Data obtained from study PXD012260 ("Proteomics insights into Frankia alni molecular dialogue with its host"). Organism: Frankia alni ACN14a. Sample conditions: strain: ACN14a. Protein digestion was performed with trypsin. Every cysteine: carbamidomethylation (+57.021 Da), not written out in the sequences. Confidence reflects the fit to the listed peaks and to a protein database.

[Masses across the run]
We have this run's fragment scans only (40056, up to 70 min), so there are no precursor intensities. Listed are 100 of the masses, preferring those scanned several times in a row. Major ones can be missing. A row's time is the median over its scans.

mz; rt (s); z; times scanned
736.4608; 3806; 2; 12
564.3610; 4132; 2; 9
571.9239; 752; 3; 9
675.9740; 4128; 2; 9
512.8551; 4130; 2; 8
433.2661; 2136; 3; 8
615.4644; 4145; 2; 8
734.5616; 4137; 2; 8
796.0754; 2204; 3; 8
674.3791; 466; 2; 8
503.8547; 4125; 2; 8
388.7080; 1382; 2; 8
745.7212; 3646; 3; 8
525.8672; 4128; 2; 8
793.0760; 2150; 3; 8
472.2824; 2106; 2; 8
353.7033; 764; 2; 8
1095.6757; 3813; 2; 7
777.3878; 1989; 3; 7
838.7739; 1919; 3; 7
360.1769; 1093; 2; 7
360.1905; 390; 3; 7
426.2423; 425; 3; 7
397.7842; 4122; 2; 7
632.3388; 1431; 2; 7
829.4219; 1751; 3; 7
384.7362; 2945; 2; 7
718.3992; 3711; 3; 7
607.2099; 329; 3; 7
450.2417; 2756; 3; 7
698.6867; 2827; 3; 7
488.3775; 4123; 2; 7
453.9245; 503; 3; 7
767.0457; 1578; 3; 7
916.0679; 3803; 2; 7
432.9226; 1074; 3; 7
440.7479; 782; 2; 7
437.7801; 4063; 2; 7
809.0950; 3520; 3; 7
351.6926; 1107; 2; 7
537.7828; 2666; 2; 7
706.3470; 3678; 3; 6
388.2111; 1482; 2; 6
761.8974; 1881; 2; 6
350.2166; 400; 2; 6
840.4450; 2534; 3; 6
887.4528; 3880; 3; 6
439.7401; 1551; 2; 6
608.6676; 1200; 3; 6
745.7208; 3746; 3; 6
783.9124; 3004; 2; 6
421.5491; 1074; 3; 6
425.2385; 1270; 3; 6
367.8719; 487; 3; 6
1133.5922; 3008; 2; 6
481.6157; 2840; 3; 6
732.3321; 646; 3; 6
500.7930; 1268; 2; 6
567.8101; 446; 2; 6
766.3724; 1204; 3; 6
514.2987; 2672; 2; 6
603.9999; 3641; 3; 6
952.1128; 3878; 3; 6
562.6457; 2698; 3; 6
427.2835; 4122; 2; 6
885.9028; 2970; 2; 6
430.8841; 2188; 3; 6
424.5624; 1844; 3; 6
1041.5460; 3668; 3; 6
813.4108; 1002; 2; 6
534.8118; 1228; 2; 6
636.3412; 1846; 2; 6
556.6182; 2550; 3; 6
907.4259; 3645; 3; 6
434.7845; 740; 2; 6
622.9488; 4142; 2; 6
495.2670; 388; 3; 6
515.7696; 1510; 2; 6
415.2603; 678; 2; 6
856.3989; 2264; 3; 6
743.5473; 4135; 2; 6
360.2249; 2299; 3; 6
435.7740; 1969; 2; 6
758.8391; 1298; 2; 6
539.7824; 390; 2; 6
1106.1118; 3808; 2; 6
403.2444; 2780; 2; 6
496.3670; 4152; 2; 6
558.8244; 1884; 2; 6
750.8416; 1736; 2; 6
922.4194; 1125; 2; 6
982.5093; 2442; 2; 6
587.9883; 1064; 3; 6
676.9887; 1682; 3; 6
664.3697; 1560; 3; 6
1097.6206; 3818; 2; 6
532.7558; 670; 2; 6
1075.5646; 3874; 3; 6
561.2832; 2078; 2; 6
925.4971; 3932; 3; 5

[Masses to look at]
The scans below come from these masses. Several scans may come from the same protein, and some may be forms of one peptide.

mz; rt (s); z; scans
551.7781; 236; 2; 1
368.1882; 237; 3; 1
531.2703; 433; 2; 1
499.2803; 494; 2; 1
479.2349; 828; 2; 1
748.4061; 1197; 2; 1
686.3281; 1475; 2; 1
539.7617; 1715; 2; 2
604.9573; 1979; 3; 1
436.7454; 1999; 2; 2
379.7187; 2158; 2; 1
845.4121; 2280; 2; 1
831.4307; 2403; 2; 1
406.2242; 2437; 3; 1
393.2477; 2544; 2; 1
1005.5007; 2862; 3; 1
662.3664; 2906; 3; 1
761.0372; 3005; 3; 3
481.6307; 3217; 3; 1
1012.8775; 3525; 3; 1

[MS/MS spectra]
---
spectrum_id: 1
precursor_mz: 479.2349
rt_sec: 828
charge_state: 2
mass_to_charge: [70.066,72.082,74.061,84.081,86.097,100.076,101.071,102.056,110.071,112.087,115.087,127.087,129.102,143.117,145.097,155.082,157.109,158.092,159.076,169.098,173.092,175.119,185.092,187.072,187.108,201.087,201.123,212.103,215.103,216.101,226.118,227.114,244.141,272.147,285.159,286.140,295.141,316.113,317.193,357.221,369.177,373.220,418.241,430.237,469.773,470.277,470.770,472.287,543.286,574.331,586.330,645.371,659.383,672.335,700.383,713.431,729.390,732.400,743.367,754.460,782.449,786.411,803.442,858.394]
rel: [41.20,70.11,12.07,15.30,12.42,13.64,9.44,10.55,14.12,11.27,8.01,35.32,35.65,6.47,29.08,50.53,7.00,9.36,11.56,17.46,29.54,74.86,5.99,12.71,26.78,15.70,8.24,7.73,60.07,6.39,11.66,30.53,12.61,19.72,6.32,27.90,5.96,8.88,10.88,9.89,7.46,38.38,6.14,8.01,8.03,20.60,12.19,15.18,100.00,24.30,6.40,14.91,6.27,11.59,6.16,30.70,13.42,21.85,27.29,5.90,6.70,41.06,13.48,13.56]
Proposed peptide: VDAEPEAAR, very high, 99%
Ion assignments: {"y1 +R": 175.12, "y3 +AA": 317.19, "y5 +PE": 543.29, "y5++": 272.15, "y6 +E": 672.34, "y7 +A": 743.37, "y8 +D": 858.39, "b2 +VD": 215.10, "b3 +A": 286.14, "y1-H2O": 157.11, "y1-NH3": 158.09, "a2": 187.11, "int(DAE)": 316.11, "int(PEAA)": 369.18, "P immonium": 70.07, "V immonium": 72.08, "E immonium": 102.06, "R-NH3 immonium": 112.09}

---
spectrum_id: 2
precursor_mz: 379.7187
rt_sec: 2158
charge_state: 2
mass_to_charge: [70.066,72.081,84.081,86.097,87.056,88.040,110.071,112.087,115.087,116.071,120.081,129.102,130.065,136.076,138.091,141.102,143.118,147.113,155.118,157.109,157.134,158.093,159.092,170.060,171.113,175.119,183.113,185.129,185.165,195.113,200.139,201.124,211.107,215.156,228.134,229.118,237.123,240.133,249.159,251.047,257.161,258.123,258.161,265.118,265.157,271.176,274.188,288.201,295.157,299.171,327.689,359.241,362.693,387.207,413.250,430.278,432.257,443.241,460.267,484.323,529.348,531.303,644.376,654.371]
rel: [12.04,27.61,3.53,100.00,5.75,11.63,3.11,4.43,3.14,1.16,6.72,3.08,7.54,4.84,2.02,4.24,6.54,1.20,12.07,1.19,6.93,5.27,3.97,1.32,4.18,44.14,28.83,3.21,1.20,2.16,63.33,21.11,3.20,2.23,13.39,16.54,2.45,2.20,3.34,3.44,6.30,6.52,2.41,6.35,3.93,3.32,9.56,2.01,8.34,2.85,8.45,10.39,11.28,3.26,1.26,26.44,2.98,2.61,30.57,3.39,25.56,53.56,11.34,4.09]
Proposed peptide: VAGARER, moderate, 70%
Ion assignments: {"y1 +R": 175.12, "y3 +RE": 460.27, "y4 +A": 531.30, "b2 +VA": 171.11, "b3 +G": 228.13, "b4 +A": 299.17, "y1-H2O": 157.11, "y1-NH3": 158.09, "y3-NH3": 443.24, "a2": 143.12, "a3": 200.14, "a4": 271.18, "V immonium": 72.08, "R-NH3 immonium": 112.09}

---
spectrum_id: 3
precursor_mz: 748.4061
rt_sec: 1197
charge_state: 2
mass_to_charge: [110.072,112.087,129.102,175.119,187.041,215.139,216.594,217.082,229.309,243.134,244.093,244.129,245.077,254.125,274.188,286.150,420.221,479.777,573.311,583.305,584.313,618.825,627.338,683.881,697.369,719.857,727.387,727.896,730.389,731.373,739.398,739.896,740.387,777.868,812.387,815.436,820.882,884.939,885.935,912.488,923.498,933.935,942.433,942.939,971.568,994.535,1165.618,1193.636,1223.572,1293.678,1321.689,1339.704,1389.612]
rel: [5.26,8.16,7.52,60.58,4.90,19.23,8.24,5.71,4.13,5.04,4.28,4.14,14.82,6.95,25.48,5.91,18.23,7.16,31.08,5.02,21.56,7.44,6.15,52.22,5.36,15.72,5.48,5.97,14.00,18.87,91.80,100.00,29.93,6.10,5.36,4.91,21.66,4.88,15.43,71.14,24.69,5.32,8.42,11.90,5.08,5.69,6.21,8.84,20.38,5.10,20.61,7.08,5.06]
Proposed peptide: ELANRPLEAQAQR, very high, 99%
Ion assignments: {"y1 +R": 175.12, "y5": 573.31, "y7 +LE": 815.44, "y8 +P": 912.49, "y11++ +ANR": 627.34, "y12++ +L": 683.88, "b2 +EL": 243.13, "b5 +ANR": 584.31, "b8 +PLE": 923.50, "b9 +A": 994.54, "b11 +QA": 1193.64, "b12 +Q": 1321.69, "y2-NH3": 286.15, "y10-NH3": 1165.62, "y10-NH3++": 583.31, "y11-NH3++": 618.83, "a2": 215.14, "precursor-H2O++": 739.40, "precursor-NH3++": 739.90, "R-NH3 immonium": 112.09}

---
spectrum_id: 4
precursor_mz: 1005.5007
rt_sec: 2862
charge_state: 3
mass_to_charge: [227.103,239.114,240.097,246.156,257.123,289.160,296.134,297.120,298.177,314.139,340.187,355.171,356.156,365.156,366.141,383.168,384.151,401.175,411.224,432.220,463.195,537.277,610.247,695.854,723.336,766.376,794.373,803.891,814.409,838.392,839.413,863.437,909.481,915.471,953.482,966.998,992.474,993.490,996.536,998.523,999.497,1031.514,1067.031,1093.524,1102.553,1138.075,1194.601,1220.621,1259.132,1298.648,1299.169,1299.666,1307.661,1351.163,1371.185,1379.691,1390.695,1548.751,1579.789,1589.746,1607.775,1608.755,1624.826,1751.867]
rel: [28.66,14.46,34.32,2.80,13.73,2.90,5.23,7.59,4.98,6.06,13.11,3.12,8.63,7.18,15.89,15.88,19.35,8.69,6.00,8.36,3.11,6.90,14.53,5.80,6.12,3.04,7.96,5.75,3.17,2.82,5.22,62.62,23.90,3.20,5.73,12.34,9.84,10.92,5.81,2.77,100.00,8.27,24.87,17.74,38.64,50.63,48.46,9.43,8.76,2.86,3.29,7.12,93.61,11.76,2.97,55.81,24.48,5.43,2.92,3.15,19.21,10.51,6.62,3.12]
Proposed peptide: QQGSPELAAAEDRLSAPVTTEPTQFTGGR, very high, 99%
Ion assignments: {"y3 +GGR": 289.16, "y5 +FT": 537.28, "y7 +TQ": 766.38, "y8 +P": 863.44, "y8++": 432.22, "y9 +E": 992.47, "y10 +T": 1093.52, "y13 +PVT": 1390.70, "y13++": 695.85, "y15 +SA": 1548.75, "y17++ +RL": 909.48, "y18++ +D": 967.00, "y19++ +E": 1031.51, "y20++ +A": 1067.03, "y21++ +A": 1102.55, "y22++ +A": 1138.08, "y23++ +L": 1194.60, "y24++ +E": 1259.13, "y25++ +P": 1307.66, "y26++ +S": 1351.16, "y27++ +G": 1379.69, "b2 +QQ": 257.12, "b4 +GS": 401.18, "b10": 953.48, "y25-H2O++": 1298.65, "y25-NH3++": 1299.17, "y27-NH3++": 1371.19, "b2-H2O": 239.11, "b2-NH3": 240.10, "b3-H2O": 296.13, "b3-NH3": 297.12, "b4-H2O": 383.17, "b4-NH3": 384.15, "b6-NH3": 610.25, "b7-NH3": 723.34, "b8-NH3": 794.37, "b16-NH3": 1607.78, "b16-H2O++": 803.89, "precursor-H2O+++": 999.50, "int(PE)": 227.10, "int(PVT)": 298.18, "int(PEL)": 340.19, "int(PELA)": 411.22, "y25-NH3++ M+1": 1299.67}

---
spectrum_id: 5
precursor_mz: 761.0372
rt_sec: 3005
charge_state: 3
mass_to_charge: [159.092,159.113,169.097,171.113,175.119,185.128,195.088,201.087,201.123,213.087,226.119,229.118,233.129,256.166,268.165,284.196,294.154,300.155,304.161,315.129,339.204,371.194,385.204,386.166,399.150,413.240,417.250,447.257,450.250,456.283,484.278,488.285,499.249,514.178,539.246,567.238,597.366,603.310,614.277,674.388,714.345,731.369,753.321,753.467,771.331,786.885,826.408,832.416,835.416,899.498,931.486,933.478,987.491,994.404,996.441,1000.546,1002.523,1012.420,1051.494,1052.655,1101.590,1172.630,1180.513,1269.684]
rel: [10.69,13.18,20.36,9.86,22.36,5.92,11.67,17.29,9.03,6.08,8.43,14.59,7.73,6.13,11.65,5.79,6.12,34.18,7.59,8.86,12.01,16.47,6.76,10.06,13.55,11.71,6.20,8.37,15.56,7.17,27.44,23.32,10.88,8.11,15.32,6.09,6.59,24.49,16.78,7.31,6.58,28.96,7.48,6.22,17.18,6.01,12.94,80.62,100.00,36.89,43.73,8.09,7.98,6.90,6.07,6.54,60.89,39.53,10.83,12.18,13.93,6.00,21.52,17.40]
Proposed peptide: LDAAGADPDGEPAVAVTQDALER, very high, 99%
Ion assignments: {"y1 +R": 175.12, "y2 +E": 304.16, "y3 +L": 417.25, "y4 +A": 488.29, "y5 +D": 603.31, "y6 +Q": 731.37, "y7 +T": 832.42, "y8 +V": 931.49, "y9 +A": 1002.52, "y10 +V": 1101.59, "y11 +A": 1172.63, "y12 +P": 1269.68, "b2 +LD": 229.12, "b3 +A": 300.16, "b4 +A": 371.19, "b6 +GA": 499.25, "b7 +D": 614.28, "b11": 1012.42, "b13 +PA": 1180.51, "y6-NH3": 714.35, "b11-H2O": 994.40, "a2": 201.12, "int(PA)": 169.10, "int(AV)": 171.11, "int(AL)": 185.13, "int(DP)": 213.09, "int(PAV)": 268.17, "int(QDA)": 315.13, "int(PAVA)": 339.20, "int(ADPD)": 399.15, "int(PDGEPA)": 567.24}

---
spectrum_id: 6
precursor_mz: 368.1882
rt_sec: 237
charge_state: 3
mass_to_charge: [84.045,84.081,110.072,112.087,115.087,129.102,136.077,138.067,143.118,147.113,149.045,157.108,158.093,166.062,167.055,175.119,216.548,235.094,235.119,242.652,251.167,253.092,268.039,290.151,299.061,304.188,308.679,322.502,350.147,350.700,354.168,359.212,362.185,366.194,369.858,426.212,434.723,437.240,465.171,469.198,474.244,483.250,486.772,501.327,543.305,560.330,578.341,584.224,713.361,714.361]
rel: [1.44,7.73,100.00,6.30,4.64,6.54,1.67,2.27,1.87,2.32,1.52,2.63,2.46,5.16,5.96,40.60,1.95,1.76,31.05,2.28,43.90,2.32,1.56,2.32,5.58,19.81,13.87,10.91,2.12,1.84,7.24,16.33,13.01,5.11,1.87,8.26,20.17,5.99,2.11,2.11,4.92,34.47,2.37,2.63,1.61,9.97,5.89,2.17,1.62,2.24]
Proposed peptide: HPHDDGLRR, very high, 99%
Ion assignments: {"y1 +R": 175.12, "y4 +GLR": 501.33, "y4++": 251.17, "y5++ +D": 308.68, "y6++ +D": 366.19, "y7++ +H": 434.72, "y7+++": 290.15, "y8++ +P": 483.25, "y8+++": 322.50, "b2 +HP": 235.12, "y1-H2O": 157.11, "y1-NH3": 158.09, "y4-NH3++": 242.65, "y7-NH3++": 426.21, "y8-H2O++": 474.24, "b3-H2O": 354.17, "b4-H2O": 469.20, "b5-H2O": 584.22, "precursor-H2O+++": 362.19, "int(HD)": 253.09, "int(PHD)": 350.15, "int(PHDD)": 465.17, "H immonium": 110.07, "R-NH3 immonium": 112.09}

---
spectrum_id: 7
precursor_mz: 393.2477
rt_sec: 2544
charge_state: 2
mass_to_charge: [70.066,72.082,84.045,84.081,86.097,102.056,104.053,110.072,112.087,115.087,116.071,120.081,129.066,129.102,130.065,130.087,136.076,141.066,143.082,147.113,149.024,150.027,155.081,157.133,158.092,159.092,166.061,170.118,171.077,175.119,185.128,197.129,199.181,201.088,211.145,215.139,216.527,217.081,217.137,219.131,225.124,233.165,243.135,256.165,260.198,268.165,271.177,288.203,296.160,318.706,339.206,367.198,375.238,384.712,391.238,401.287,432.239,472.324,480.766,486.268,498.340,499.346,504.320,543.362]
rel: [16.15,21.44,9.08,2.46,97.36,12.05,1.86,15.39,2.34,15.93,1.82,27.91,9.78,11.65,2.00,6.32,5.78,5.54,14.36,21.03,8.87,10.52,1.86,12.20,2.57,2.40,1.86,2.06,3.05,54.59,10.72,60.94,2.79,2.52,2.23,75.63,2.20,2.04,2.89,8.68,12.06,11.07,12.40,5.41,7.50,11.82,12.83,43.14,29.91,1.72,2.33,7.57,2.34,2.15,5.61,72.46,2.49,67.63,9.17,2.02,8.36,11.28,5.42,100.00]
Proposed peptide: ELAALLR, very high, 98%
Ion assignments: {"y1 +R": 175.12, "y2 +L": 288.20, "y3 +L": 401.29, "y4 +A": 472.32, "y5 +A": 543.36, "b2 +EL": 243.14, "y1-NH3": 158.09, "y2-NH3": 271.18, "b2-H2O": 225.12, "b3-H2O": 296.16, "b4-H2O": 367.20, "a1": 102.06, "a2": 215.14, "int(AA-CO)": 115.09, "int(AA)": 143.08, "int(LA-CO)": 157.13, "int(LA)": 185.13, "int(LAA)": 256.17, "E-H2O immonium": 84.05, "L/I immonium": 86.10, "R-NH3 immonium": 112.09}

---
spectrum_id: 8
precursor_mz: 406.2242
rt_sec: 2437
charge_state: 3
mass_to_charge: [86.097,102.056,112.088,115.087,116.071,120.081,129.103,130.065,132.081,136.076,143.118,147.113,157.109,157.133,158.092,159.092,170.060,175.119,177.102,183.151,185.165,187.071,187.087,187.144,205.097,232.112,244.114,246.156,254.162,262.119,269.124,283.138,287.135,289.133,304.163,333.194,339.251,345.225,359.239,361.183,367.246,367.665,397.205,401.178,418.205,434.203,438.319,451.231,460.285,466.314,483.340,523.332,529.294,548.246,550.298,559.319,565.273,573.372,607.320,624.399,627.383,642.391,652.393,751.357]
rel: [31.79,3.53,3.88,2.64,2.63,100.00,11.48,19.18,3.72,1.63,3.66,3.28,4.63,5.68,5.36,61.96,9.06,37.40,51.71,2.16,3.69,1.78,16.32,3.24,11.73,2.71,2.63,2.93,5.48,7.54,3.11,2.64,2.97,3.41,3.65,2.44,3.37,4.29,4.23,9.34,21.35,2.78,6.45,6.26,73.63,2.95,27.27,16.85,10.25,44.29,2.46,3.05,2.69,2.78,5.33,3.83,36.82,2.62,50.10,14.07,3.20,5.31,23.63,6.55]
Proposed peptide: RPLVWFGGER, very high, 99%
Ion assignments: {"y1 +R": 175.12, "y2 +E": 304.16, "y3 +G": 361.18, "y4 +G": 418.21, "y5 +F": 565.27, "y5++": 283.14, "y6 +W": 751.36, "b2 +RP": 254.16, "b3 +L": 367.25, "b4 +V": 466.31, "b5 +W": 652.39, "y1-H2O": 157.11, "y1-NH3": 158.09, "y2-NH3": 287.14, "y4-NH3": 401.18, "y5-NH3": 548.25, "y6-NH3++": 367.67, "a3": 339.25, "a4": 438.32, "a5": 624.40, "int(FG-CO)": 177.10, "int(GE)": 187.07, "int(FG)": 205.10, "int(FGG)": 262.12, "L/I immonium": 86.10, "E immonium": 102.06, "R-NH3 immonium": 112.09, "F immonium": 120.08, "W immonium": 159.09}

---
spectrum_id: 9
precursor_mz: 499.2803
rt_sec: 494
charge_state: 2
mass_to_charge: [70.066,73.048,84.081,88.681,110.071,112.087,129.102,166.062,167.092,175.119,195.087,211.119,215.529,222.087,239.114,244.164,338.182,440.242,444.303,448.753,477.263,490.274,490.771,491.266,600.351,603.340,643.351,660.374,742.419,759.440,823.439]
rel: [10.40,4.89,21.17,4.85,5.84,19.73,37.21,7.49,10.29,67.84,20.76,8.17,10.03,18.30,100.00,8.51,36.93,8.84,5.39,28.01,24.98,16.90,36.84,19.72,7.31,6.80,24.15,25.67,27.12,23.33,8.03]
Proposed peptide: THVSELRR, very high, 99%
Ion assignments: {"y1 +R": 175.12, "y3 +LR": 444.30, "y5 +SE": 660.37, "y6 +V": 759.44, "y7++ +H": 448.75, "b2 +TH": 239.11, "b3 +V": 338.18, "b7": 823.44, "y5-NH3": 643.35, "y6-NH3": 742.42, "y7-NH3++": 440.24, "a2": 211.12, "precursor-H2O++": 490.27, "precursor-NH3++": 490.77, "H immonium": 110.07, "R-NH3 immonium": 112.09}

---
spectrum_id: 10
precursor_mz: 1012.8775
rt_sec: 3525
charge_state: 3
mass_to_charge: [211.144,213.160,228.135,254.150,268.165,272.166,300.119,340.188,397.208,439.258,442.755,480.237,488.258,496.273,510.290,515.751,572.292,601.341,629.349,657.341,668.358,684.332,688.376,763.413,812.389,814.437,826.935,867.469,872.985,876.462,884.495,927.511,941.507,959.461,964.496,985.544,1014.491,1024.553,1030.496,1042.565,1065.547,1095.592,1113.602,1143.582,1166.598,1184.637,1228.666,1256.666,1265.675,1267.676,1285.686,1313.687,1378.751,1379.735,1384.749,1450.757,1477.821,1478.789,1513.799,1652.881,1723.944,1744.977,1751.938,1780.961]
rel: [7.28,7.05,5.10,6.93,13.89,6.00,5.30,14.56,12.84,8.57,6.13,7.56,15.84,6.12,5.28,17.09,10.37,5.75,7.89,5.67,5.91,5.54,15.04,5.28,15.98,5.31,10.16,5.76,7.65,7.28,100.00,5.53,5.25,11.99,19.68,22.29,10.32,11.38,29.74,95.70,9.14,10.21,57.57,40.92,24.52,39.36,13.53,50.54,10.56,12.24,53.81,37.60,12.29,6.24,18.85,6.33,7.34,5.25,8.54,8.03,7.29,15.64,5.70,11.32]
Proposed peptide: PDRDSLQFAILGPLEVTAAGTPVSLGGAQR, very high, 99%
Ion assignments: {"y5": 488.26, "y6 +L": 601.34, "y7 +S": 688.38, "y9 +PV": 884.50, "y9++": 442.76, "y10 +T": 985.54, "y11 +G": 1042.57, "y12 +A": 1113.60, "y13 +A": 1184.64, "y14 +T": 1285.69, "y15 +V": 1384.75, "y16 +E": 1513.80, "y18 +PL": 1723.94, "y19 +G": 1780.96, "b6": 684.33, "b7 +Q": 812.39, "b8 +F": 959.46, "b8++": 480.24, "b9 +A": 1030.50, "b9++": 515.75, "b10 +I": 1143.58, "b10++": 572.29, "b11 +L": 1256.67, "b12 +G": 1313.69, "b12++": 657.34, "b15 +PLE": 1652.88, "b15++": 826.94, "b16 +V": 1751.94, "b16++": 876.46, "y9-NH3": 867.47, "y11-H2O": 1024.55, "y12-H2O": 1095.59, "y14-H2O": 1267.68, "b23-NH3++": 1166.60, "a11": 1228.67, "int(PL)": 211.14, "int(LGG)": 228.14, "int(LGP)": 268.17, "int(PLE)": 340.19, "int(GPLE)": 397.21, "int(PLEV)": 439.26}
Apparently also in the isolation window: LSALEATVFGYAAPGLVLVTTPNVEHNVR, charge 3, m/z 1013.55; its peaks: y8 964.50, y9 1065.55, y12 1378.75, y13 1477.82, y16 1744.98

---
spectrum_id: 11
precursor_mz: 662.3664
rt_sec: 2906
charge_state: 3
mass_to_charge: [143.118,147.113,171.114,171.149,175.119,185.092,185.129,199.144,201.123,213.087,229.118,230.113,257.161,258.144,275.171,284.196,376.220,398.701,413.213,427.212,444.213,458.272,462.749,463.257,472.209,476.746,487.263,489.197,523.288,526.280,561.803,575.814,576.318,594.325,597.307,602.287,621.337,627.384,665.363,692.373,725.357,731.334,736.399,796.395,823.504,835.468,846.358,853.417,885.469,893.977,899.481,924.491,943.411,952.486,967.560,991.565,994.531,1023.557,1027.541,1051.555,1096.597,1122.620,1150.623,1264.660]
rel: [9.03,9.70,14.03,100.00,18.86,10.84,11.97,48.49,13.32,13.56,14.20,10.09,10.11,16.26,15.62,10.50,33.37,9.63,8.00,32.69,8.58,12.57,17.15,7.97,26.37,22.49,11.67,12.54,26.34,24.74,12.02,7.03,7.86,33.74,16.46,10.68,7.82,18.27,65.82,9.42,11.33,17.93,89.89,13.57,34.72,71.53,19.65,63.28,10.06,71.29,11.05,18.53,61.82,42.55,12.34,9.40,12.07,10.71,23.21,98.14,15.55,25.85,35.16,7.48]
Proposed peptide: VVPLRDDAGAGVVAAAFTQK, very high, 99%
Ion assignments: {"y1 +K": 147.11, "y2 +Q": 275.17, "y3 +T": 376.22, "y4 +F": 523.29, "y5 +A": 594.33, "y6 +A": 665.36, "y7 +A": 736.40, "y8 +V": 835.47, "y10 +GV": 991.57, "y18++": 893.98, "b2 +VV": 199.14, "b10": 994.53, "b11 +G": 1051.56, "b11++": 526.28, "b12 +V": 1150.62, "b12++": 575.81, "y2-H2O": 257.16, "y2-NH3": 258.14, "y5-H2O": 576.32, "y18-NH3++": 885.47, "a2": 171.15, "a11": 1023.56, "a12": 1122.62, "int(VA-CO)": 143.12, "int(VA)": 171.11, "int(TQ)": 230.11}
Apparently also in the isolation window: VGDTAPDFELPDEDNTPR, charge 3, m/z 663.30; its peaks: y1 175.12, y4 487.26, y5 602.29, y6 731.33, y7 846.36, y8 943.41

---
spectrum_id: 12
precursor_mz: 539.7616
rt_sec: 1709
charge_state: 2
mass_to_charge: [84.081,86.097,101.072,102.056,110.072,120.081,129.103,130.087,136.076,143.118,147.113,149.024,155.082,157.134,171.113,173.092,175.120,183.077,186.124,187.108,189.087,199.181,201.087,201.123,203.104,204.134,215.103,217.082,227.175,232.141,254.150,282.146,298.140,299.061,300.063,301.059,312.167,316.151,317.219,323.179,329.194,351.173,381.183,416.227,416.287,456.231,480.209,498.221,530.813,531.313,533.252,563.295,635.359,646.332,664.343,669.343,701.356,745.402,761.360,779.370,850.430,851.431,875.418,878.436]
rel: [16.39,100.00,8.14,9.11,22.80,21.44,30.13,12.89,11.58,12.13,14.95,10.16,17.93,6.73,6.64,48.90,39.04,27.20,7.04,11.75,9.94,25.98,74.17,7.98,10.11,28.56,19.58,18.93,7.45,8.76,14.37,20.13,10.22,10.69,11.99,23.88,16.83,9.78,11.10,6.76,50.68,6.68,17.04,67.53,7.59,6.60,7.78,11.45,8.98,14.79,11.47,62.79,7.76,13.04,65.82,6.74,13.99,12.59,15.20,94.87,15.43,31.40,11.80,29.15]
Proposed peptide: EAVDTFSPGR, very high, 99%
Ion assignments: {"y1 +R": 175.12, "y2 +G": 232.14, "y3 +P": 329.19, "y4 +S": 416.23, "y5 +F": 563.30, "y6 +T": 664.34, "y7 +D": 779.37, "y8 +V": 878.44, "b2 +EA": 201.09, "y3-NH3": 312.17, "y6-H2O": 646.33, "y7-H2O": 761.36, "y7-H2O++": 381.18, "b2-H2O": 183.08, "b5-H2O": 498.22, "a1": 102.06, "a2": 173.09, "int(AV-CO)": 143.12, "int(PG)": 155.08, "int(AV)": 171.11, "int(VD-CO)": 187.11, "int(DT-CO)": 189.09, "int(VD)": 215.10, "int(DT)": 217.08, "int(VDT-H2O)": 298.14, "int(VDT)": 316.15, "F immonium": 120.08}

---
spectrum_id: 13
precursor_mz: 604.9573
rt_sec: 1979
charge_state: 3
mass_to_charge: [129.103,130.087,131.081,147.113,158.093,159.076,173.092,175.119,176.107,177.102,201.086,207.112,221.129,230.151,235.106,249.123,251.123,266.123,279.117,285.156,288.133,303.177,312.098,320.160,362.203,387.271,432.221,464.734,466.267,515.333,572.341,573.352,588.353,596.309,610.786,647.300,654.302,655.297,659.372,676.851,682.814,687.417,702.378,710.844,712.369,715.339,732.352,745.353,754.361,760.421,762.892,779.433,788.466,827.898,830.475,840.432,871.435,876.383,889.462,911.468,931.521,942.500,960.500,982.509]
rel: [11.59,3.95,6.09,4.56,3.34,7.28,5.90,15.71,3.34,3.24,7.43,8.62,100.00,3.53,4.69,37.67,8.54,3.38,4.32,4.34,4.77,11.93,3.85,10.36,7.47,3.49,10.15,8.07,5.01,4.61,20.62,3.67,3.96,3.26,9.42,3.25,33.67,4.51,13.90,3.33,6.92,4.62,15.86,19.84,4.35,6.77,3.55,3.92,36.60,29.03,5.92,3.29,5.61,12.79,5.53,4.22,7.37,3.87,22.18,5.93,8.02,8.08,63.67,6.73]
Proposed peptide: ASFSLSYEGRPADEQR, very high, 99%
Ion assignments: {"y1 +R": 175.12, "y2 +Q": 303.18, "y3 +E": 432.22, "y6 +PAD": 715.34, "y7 +R": 871.44, "y8++ +G": 464.73, "y10++ +YE": 610.79, "y11++ +S": 654.30, "y12++ +L": 710.84, "y13++ +S": 754.36, "y14++ +F": 827.90, "b2 +AS": 159.08, "y1-NH3": 158.09, "y13-H2O++": 745.35, "b3-H2O": 288.13, "b13-NH3++": 682.81, "a2": 131.08}
Apparently also in the isolation window: TFAETSPLSGAK, charge 2, m/z 604.81; its peaks: y1 147.11, b2 249.12, b3 320.16, y4 362.20, y6 572.34, y7 659.37, y8 760.42, y9 889.46, y10 960.50

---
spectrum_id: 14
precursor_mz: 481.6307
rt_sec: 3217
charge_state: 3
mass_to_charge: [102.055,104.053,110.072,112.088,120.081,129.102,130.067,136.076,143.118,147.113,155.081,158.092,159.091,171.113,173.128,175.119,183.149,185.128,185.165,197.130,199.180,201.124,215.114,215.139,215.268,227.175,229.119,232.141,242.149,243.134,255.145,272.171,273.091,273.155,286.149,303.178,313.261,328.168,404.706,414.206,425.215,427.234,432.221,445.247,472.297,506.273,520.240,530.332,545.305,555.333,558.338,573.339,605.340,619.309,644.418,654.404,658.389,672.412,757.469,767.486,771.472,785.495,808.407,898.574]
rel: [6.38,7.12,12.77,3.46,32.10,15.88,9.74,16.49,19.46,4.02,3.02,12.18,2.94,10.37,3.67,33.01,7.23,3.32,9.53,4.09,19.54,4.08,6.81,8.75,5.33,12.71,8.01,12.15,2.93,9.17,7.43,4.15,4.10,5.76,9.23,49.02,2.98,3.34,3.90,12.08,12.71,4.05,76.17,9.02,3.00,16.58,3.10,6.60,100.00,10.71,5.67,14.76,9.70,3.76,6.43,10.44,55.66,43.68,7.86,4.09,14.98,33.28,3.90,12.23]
Proposed peptide: KVLMTVLLLEAGR, very high, 99%
Ion assignments: {"y1 +R": 175.12, "y2 +G": 232.14, "y3 +A": 303.18, "y4 +E": 432.22, "y5 +L": 545.31, "y5++": 273.16, "y6 +L": 658.39, "y7 +L": 771.47, "b4": 472.30, "b5 +T": 573.34, "b6 +V": 672.41, "b7 +L": 785.50, "b8 +L": 898.57, "y1-NH3": 158.09, "y2-NH3": 215.11, "y3-NH3": 286.15, "y4-H2O": 414.21, "b5-H2O": 555.33, "b6-H2O": 654.40, "b7-H2O": 767.49, "a3": 313.26, "a6": 644.42, "int(TV-CO)": 173.13, "int(LL-CO)": 199.18, "int(TV)": 201.12, "int(LE-CO)": 215.14, "int(LL)": 227.18, "int(LE)": 243.13, "int(VLMT)": 445.25, "E immonium": 102.06, "M immonium": 104.05, "R-NH3 immonium": 112.09}

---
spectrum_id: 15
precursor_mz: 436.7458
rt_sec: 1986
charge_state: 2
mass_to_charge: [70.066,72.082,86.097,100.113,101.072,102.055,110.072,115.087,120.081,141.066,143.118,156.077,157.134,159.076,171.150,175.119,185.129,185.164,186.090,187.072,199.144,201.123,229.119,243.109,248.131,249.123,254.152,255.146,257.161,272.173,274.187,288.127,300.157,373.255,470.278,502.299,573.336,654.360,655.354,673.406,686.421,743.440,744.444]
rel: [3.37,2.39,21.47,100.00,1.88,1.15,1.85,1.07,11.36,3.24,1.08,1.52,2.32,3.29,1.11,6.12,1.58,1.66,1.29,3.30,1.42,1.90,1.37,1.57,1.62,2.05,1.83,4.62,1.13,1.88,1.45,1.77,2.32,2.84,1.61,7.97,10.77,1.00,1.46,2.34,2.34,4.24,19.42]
Proposed peptide: ADLAEVVR, very high, 99%
Ion assignments: {"y1 +R": 175.12, "y2 +V": 274.19, "y3 +V": 373.26, "y4 +E": 502.30, "y5 +A": 573.34, "y6 +L": 686.42, "b2 +AD": 187.07, "b3 +L": 300.16, "y2-NH3": 257.16, "a2": 159.08, "V immonium": 72.08, "L/I immonium": 86.10, "E immonium": 102.06}

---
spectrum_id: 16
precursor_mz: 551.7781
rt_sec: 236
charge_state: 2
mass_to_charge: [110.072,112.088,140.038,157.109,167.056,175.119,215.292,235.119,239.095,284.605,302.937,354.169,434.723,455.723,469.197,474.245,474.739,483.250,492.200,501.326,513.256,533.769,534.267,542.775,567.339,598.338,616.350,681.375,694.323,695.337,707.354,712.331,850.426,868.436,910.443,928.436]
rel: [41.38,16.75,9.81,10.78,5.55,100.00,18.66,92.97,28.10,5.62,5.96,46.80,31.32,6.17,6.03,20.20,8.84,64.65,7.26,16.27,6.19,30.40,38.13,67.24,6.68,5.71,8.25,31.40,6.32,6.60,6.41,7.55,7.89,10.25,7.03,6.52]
The same neutral mass as scan 6, in a different charge state and at about the same time. Shared peaks include scan 6's b2, y1, y4, y7++ and y8++.
Proposed peptide: HPHDDGLRR, very high, 98%
Ion assignments: {"y1 +R": 175.12, "y4 +GLR": 501.33, "y5 +D": 616.35, "y7 +HD": 868.44, "y7++": 434.72, "y8++ +P": 483.25, "b2 +HP": 235.12, "b8": 928.44, "y1-H2O": 157.11, "y5-H2O": 598.34, "y7-H2O": 850.43, "y8-H2O++": 474.25, "y8-NH3++": 474.74, "b3-H2O": 354.17, "b4-H2O": 469.20, "b8-H2O++": 455.72, "precursor-H2O++": 542.78, "H immonium": 110.07, "R-NH3 immonium": 112.09}

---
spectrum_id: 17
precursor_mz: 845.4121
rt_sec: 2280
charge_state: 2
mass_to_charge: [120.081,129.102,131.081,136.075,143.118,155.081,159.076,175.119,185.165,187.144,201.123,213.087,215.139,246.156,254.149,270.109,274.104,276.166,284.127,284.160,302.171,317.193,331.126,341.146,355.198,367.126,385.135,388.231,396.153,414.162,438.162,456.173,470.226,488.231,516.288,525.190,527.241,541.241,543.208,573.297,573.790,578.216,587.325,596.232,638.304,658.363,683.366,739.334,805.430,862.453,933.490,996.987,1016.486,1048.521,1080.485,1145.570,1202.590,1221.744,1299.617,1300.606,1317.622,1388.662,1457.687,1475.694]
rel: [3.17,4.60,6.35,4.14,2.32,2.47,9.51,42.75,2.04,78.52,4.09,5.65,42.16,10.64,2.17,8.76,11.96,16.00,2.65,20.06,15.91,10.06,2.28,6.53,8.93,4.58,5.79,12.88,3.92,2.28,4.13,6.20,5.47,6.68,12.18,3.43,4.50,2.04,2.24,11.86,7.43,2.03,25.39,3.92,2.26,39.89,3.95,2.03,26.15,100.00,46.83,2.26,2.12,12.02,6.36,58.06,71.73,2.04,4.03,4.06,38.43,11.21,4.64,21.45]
Proposed peptide: TLSADGPDAGFAAQAAAR, very high, 99%
Ion assignments: {"y1 +R": 175.12, "y2 +A": 246.16, "y3 +A": 317.19, "y4 +A": 388.23, "y5 +Q": 516.29, "y6 +A": 587.33, "y7 +A": 658.36, "y8 +F": 805.43, "y9 +G": 862.45, "y10 +A": 933.49, "y11 +D": 1048.52, "y12 +P": 1145.57, "y13 +G": 1202.59, "y14 +D": 1317.62, "y15 +A": 1388.66, "y16 +S": 1475.69, "b2 +TL": 215.14, "b3 +S": 302.17, "b5 +AD": 488.23, "y14-H2O": 1299.62, "y16-H2O": 1457.69, "b3-H2O": 284.16, "b4-H2O": 355.20, "b5-H2O": 470.23, "b6-H2O": 527.24, "a2": 187.14, "int(SA-CO)": 131.08, "int(GP)": 155.08, "int(SA)": 159.08, "int(LS)": 201.12, "int(PD)": 213.09, "int(DGP)": 270.11, "int(SAD)": 274.10, "int(PDA)": 284.13, "int(SADG)": 331.13, "int(ADGP)": 341.15, "int(DGPD)": 385.14, "F immonium": 120.08}

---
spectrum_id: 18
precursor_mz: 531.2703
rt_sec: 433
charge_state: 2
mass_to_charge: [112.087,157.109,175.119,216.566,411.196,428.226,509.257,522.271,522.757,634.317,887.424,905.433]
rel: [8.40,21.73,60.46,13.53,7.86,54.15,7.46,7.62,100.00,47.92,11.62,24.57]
Proposed peptide: RGVDATGTER, high, 90%
Ion assignments: {"y1 +R": 175.12, "y6": 634.32, "y9 +GVD": 905.43, "b4": 428.23, "b9": 887.42, "y1-H2O": 157.11, "b4-NH3": 411.20, "precursor-H2O++": 522.27, "precursor-NH3++": 522.76, "R-NH3 immonium": 112.09}

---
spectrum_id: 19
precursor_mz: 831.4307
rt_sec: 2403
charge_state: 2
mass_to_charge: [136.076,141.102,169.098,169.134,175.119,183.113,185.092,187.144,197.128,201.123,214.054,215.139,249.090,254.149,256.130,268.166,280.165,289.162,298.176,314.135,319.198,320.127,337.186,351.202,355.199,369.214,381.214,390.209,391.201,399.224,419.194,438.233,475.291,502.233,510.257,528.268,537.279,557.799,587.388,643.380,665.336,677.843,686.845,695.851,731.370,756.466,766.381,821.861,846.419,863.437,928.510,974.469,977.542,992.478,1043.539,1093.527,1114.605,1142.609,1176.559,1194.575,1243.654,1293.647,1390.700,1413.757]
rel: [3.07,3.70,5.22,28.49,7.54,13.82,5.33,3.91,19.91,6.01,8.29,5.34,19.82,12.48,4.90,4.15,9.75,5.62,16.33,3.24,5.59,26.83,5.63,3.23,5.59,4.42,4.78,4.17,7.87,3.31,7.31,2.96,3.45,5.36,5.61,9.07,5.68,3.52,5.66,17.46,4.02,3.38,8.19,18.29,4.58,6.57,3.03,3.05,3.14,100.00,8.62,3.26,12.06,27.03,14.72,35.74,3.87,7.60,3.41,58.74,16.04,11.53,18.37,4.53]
Compared with scan 4, this peptide measures about 1352.63 Da lighter. The peaks in common include scan 4's y3, y5, y7, y8, y9, y10, y13 and y13++.
Proposed peptide: LSAPVTTEPTQFTGGR, very high, 99%
Ion assignments: {"y1 +R": 175.12, "y3 +GG": 289.16, "y4 +T": 390.21, "y5 +F": 537.28, "y6 +Q": 665.34, "y7 +T": 766.38, "y8 +P": 863.44, "y9 +E": 992.48, "y10 +T": 1093.53, "y11 +T": 1194.58, "y12 +V": 1293.65, "y13 +P": 1390.70, "y13++": 695.85, "y14++ +A": 731.37, "b2 +LS": 201.12, "b4 +AP": 369.21, "y8-NH3": 846.42, "y9-H2O": 974.47, "y11-H2O": 1176.56, "y13-H2O++": 686.85, "b2-H2O": 183.11, "b3-H2O": 254.15, "b4-H2O": 351.20, "int(AP-CO)": 141.10, "int(AP)": 169.10, "int(PV-CO)": 169.13, "int(PV)": 197.13, "int(SAP)": 256.13, "int(APV)": 268.17, "int(PVT-H2O)": 280.17, "int(PVT)": 298.18, "int(SAPV)": 355.20, "int(PVTT)": 399.22, "int(PVTTE)": 528.27}

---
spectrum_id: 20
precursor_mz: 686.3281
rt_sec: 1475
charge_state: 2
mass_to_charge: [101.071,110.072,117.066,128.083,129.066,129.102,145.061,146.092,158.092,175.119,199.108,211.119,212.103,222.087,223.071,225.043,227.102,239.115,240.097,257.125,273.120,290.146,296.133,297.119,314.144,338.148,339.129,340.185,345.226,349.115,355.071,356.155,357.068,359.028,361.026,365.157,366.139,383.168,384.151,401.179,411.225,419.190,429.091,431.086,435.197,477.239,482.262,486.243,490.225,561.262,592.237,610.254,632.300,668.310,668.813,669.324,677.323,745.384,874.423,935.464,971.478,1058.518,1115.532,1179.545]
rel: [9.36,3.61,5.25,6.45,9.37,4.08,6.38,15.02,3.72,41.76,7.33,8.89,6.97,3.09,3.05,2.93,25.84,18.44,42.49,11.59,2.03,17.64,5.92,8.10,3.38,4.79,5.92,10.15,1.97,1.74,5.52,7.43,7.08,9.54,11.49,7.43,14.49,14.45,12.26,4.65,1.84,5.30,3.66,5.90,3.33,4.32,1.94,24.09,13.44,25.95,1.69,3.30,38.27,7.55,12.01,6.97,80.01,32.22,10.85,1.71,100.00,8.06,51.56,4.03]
Compared with scan 4, the neutral mass is about 1642.84 Da lighter. Shared peaks include scan 4's b2 and b4. Moved by the same mass, divided by the ion's charge: that scan's y25++ to 486.24 (y9++ here).
Proposed peptide: QQGSPELAAAEDR, very high, 99%
Ion assignments: {"y1 +R": 175.12, "y2 +D": 290.15, "y3 +E": 419.19, "y4 +A": 490.23, "y5 +A": 561.26, "y6 +A": 632.30, "y7 +L": 745.38, "y8 +E": 874.42, "y9 +P": 971.48, "y9++": 486.24, "y10 +S": 1058.52, "y11 +G": 1115.53, "b2 +QQ": 257.13, "b3 +G": 314.14, "b4 +S": 401.18, "y1-NH3": 158.09, "y2-NH3": 273.12, "y9-H2O++": 477.24, "b2-H2O": 239.12, "b2-NH3": 240.10, "b3-H2O": 296.13, "b3-NH3": 297.12, "b4-H2O": 383.17, "b4-NH3": 384.15, "b10-H2O": 935.46, "a1": 101.07, "precursor-H2O++": 677.32, "int(GS-CO)": 117.07, "int(GS)": 145.06, "int(PE-CO)": 199.11, "int(PE)": 227.10, "int(PEL)": 340.19, "int(PELA)": 411.23, "int(PELAA)": 482.26}

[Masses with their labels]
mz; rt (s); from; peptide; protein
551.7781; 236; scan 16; HPHDDGLRR; Transcriptional regulator (Q0RNR3)
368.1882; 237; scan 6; HPHDDGLRR; Transcriptional regulator (Q0RNR3)
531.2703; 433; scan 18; RGVDATGTER; Transcriptional regulator (Q0RNR3)
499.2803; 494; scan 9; THVSELRR; Transcriptional regulator (Q0RNR3)
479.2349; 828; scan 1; VDAEPEAAR; Transcriptional regulator (Q0RNR3)
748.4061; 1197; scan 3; ELANRPLEAQAQR; Transcriptional regulator (Q0RNR3)
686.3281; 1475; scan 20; QQGSPELAAAEDR; Transcriptional regulator (Q0RNR3)
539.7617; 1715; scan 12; EAVDTFSPGR; Transcriptional regulator (Q0RNR3)
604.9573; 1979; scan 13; ASFSLSYEGRPADEQR; Transcriptional regulator (Q0RNR3)
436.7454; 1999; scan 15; ADLAEVVR; Transcriptional regulator (Q0RNR3)
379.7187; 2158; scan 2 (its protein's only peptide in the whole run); VAGARER (uncertain); Magnesium-chelatase (Mg-protoporphyrin IX chelatase) (Mg-chelatase subunit D) (Q0RDQ0), if the peptide is right (rests on one peptide)
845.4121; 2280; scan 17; TLSADGPDAGFAAQAAAR; Transcriptional regulator (Q0RNR3)
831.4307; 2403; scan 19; LSAPVTTEPTQFTGGR; Transcriptional regulator (Q0RNR3)
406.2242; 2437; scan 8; RPLVWFGGER; Transcriptional regulator (Q0RNR3)
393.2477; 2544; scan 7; ELAALLR; Transcriptional regulator (Q0RNR3)
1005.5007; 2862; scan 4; QQGSPELAAAEDRLSAPVTTEPTQFTGGR; Transcriptional regulator (Q0RNR3)
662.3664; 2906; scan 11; VVPLRDDAGAGVVAAAFTQK; Transcriptional regulator (Q0RNR3)
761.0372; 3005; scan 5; LDAAGADPDGEPAVAVTQDALER; Transcriptional regulator (Q0RNR3)
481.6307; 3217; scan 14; KVLMTVLLLEAGR; Transcriptional regulator (Q0RNR3)
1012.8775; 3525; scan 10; PDRDSLQFAILGPLEVTAAGTPVSLGGAQR; Transcriptional regulator (Q0RNR3)

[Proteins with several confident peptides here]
- Scans 1, 3, 4, 5, 6, 7, 8, 9, 10, 11, 12, 13, 14, 15, 16, 17, 18, 19 and 20: 18 peptides of Transcriptional regulator (FRAAL2174, Q0RNR3). These scans cover residues 2-44, 70-77, 195-203, 455-463, 517-532, 577-586, 693-702, 705-722, 726-743, 825-847, 944-956, 1024-1052, 1258-1264 and 1291-1310 of its 1326 residues.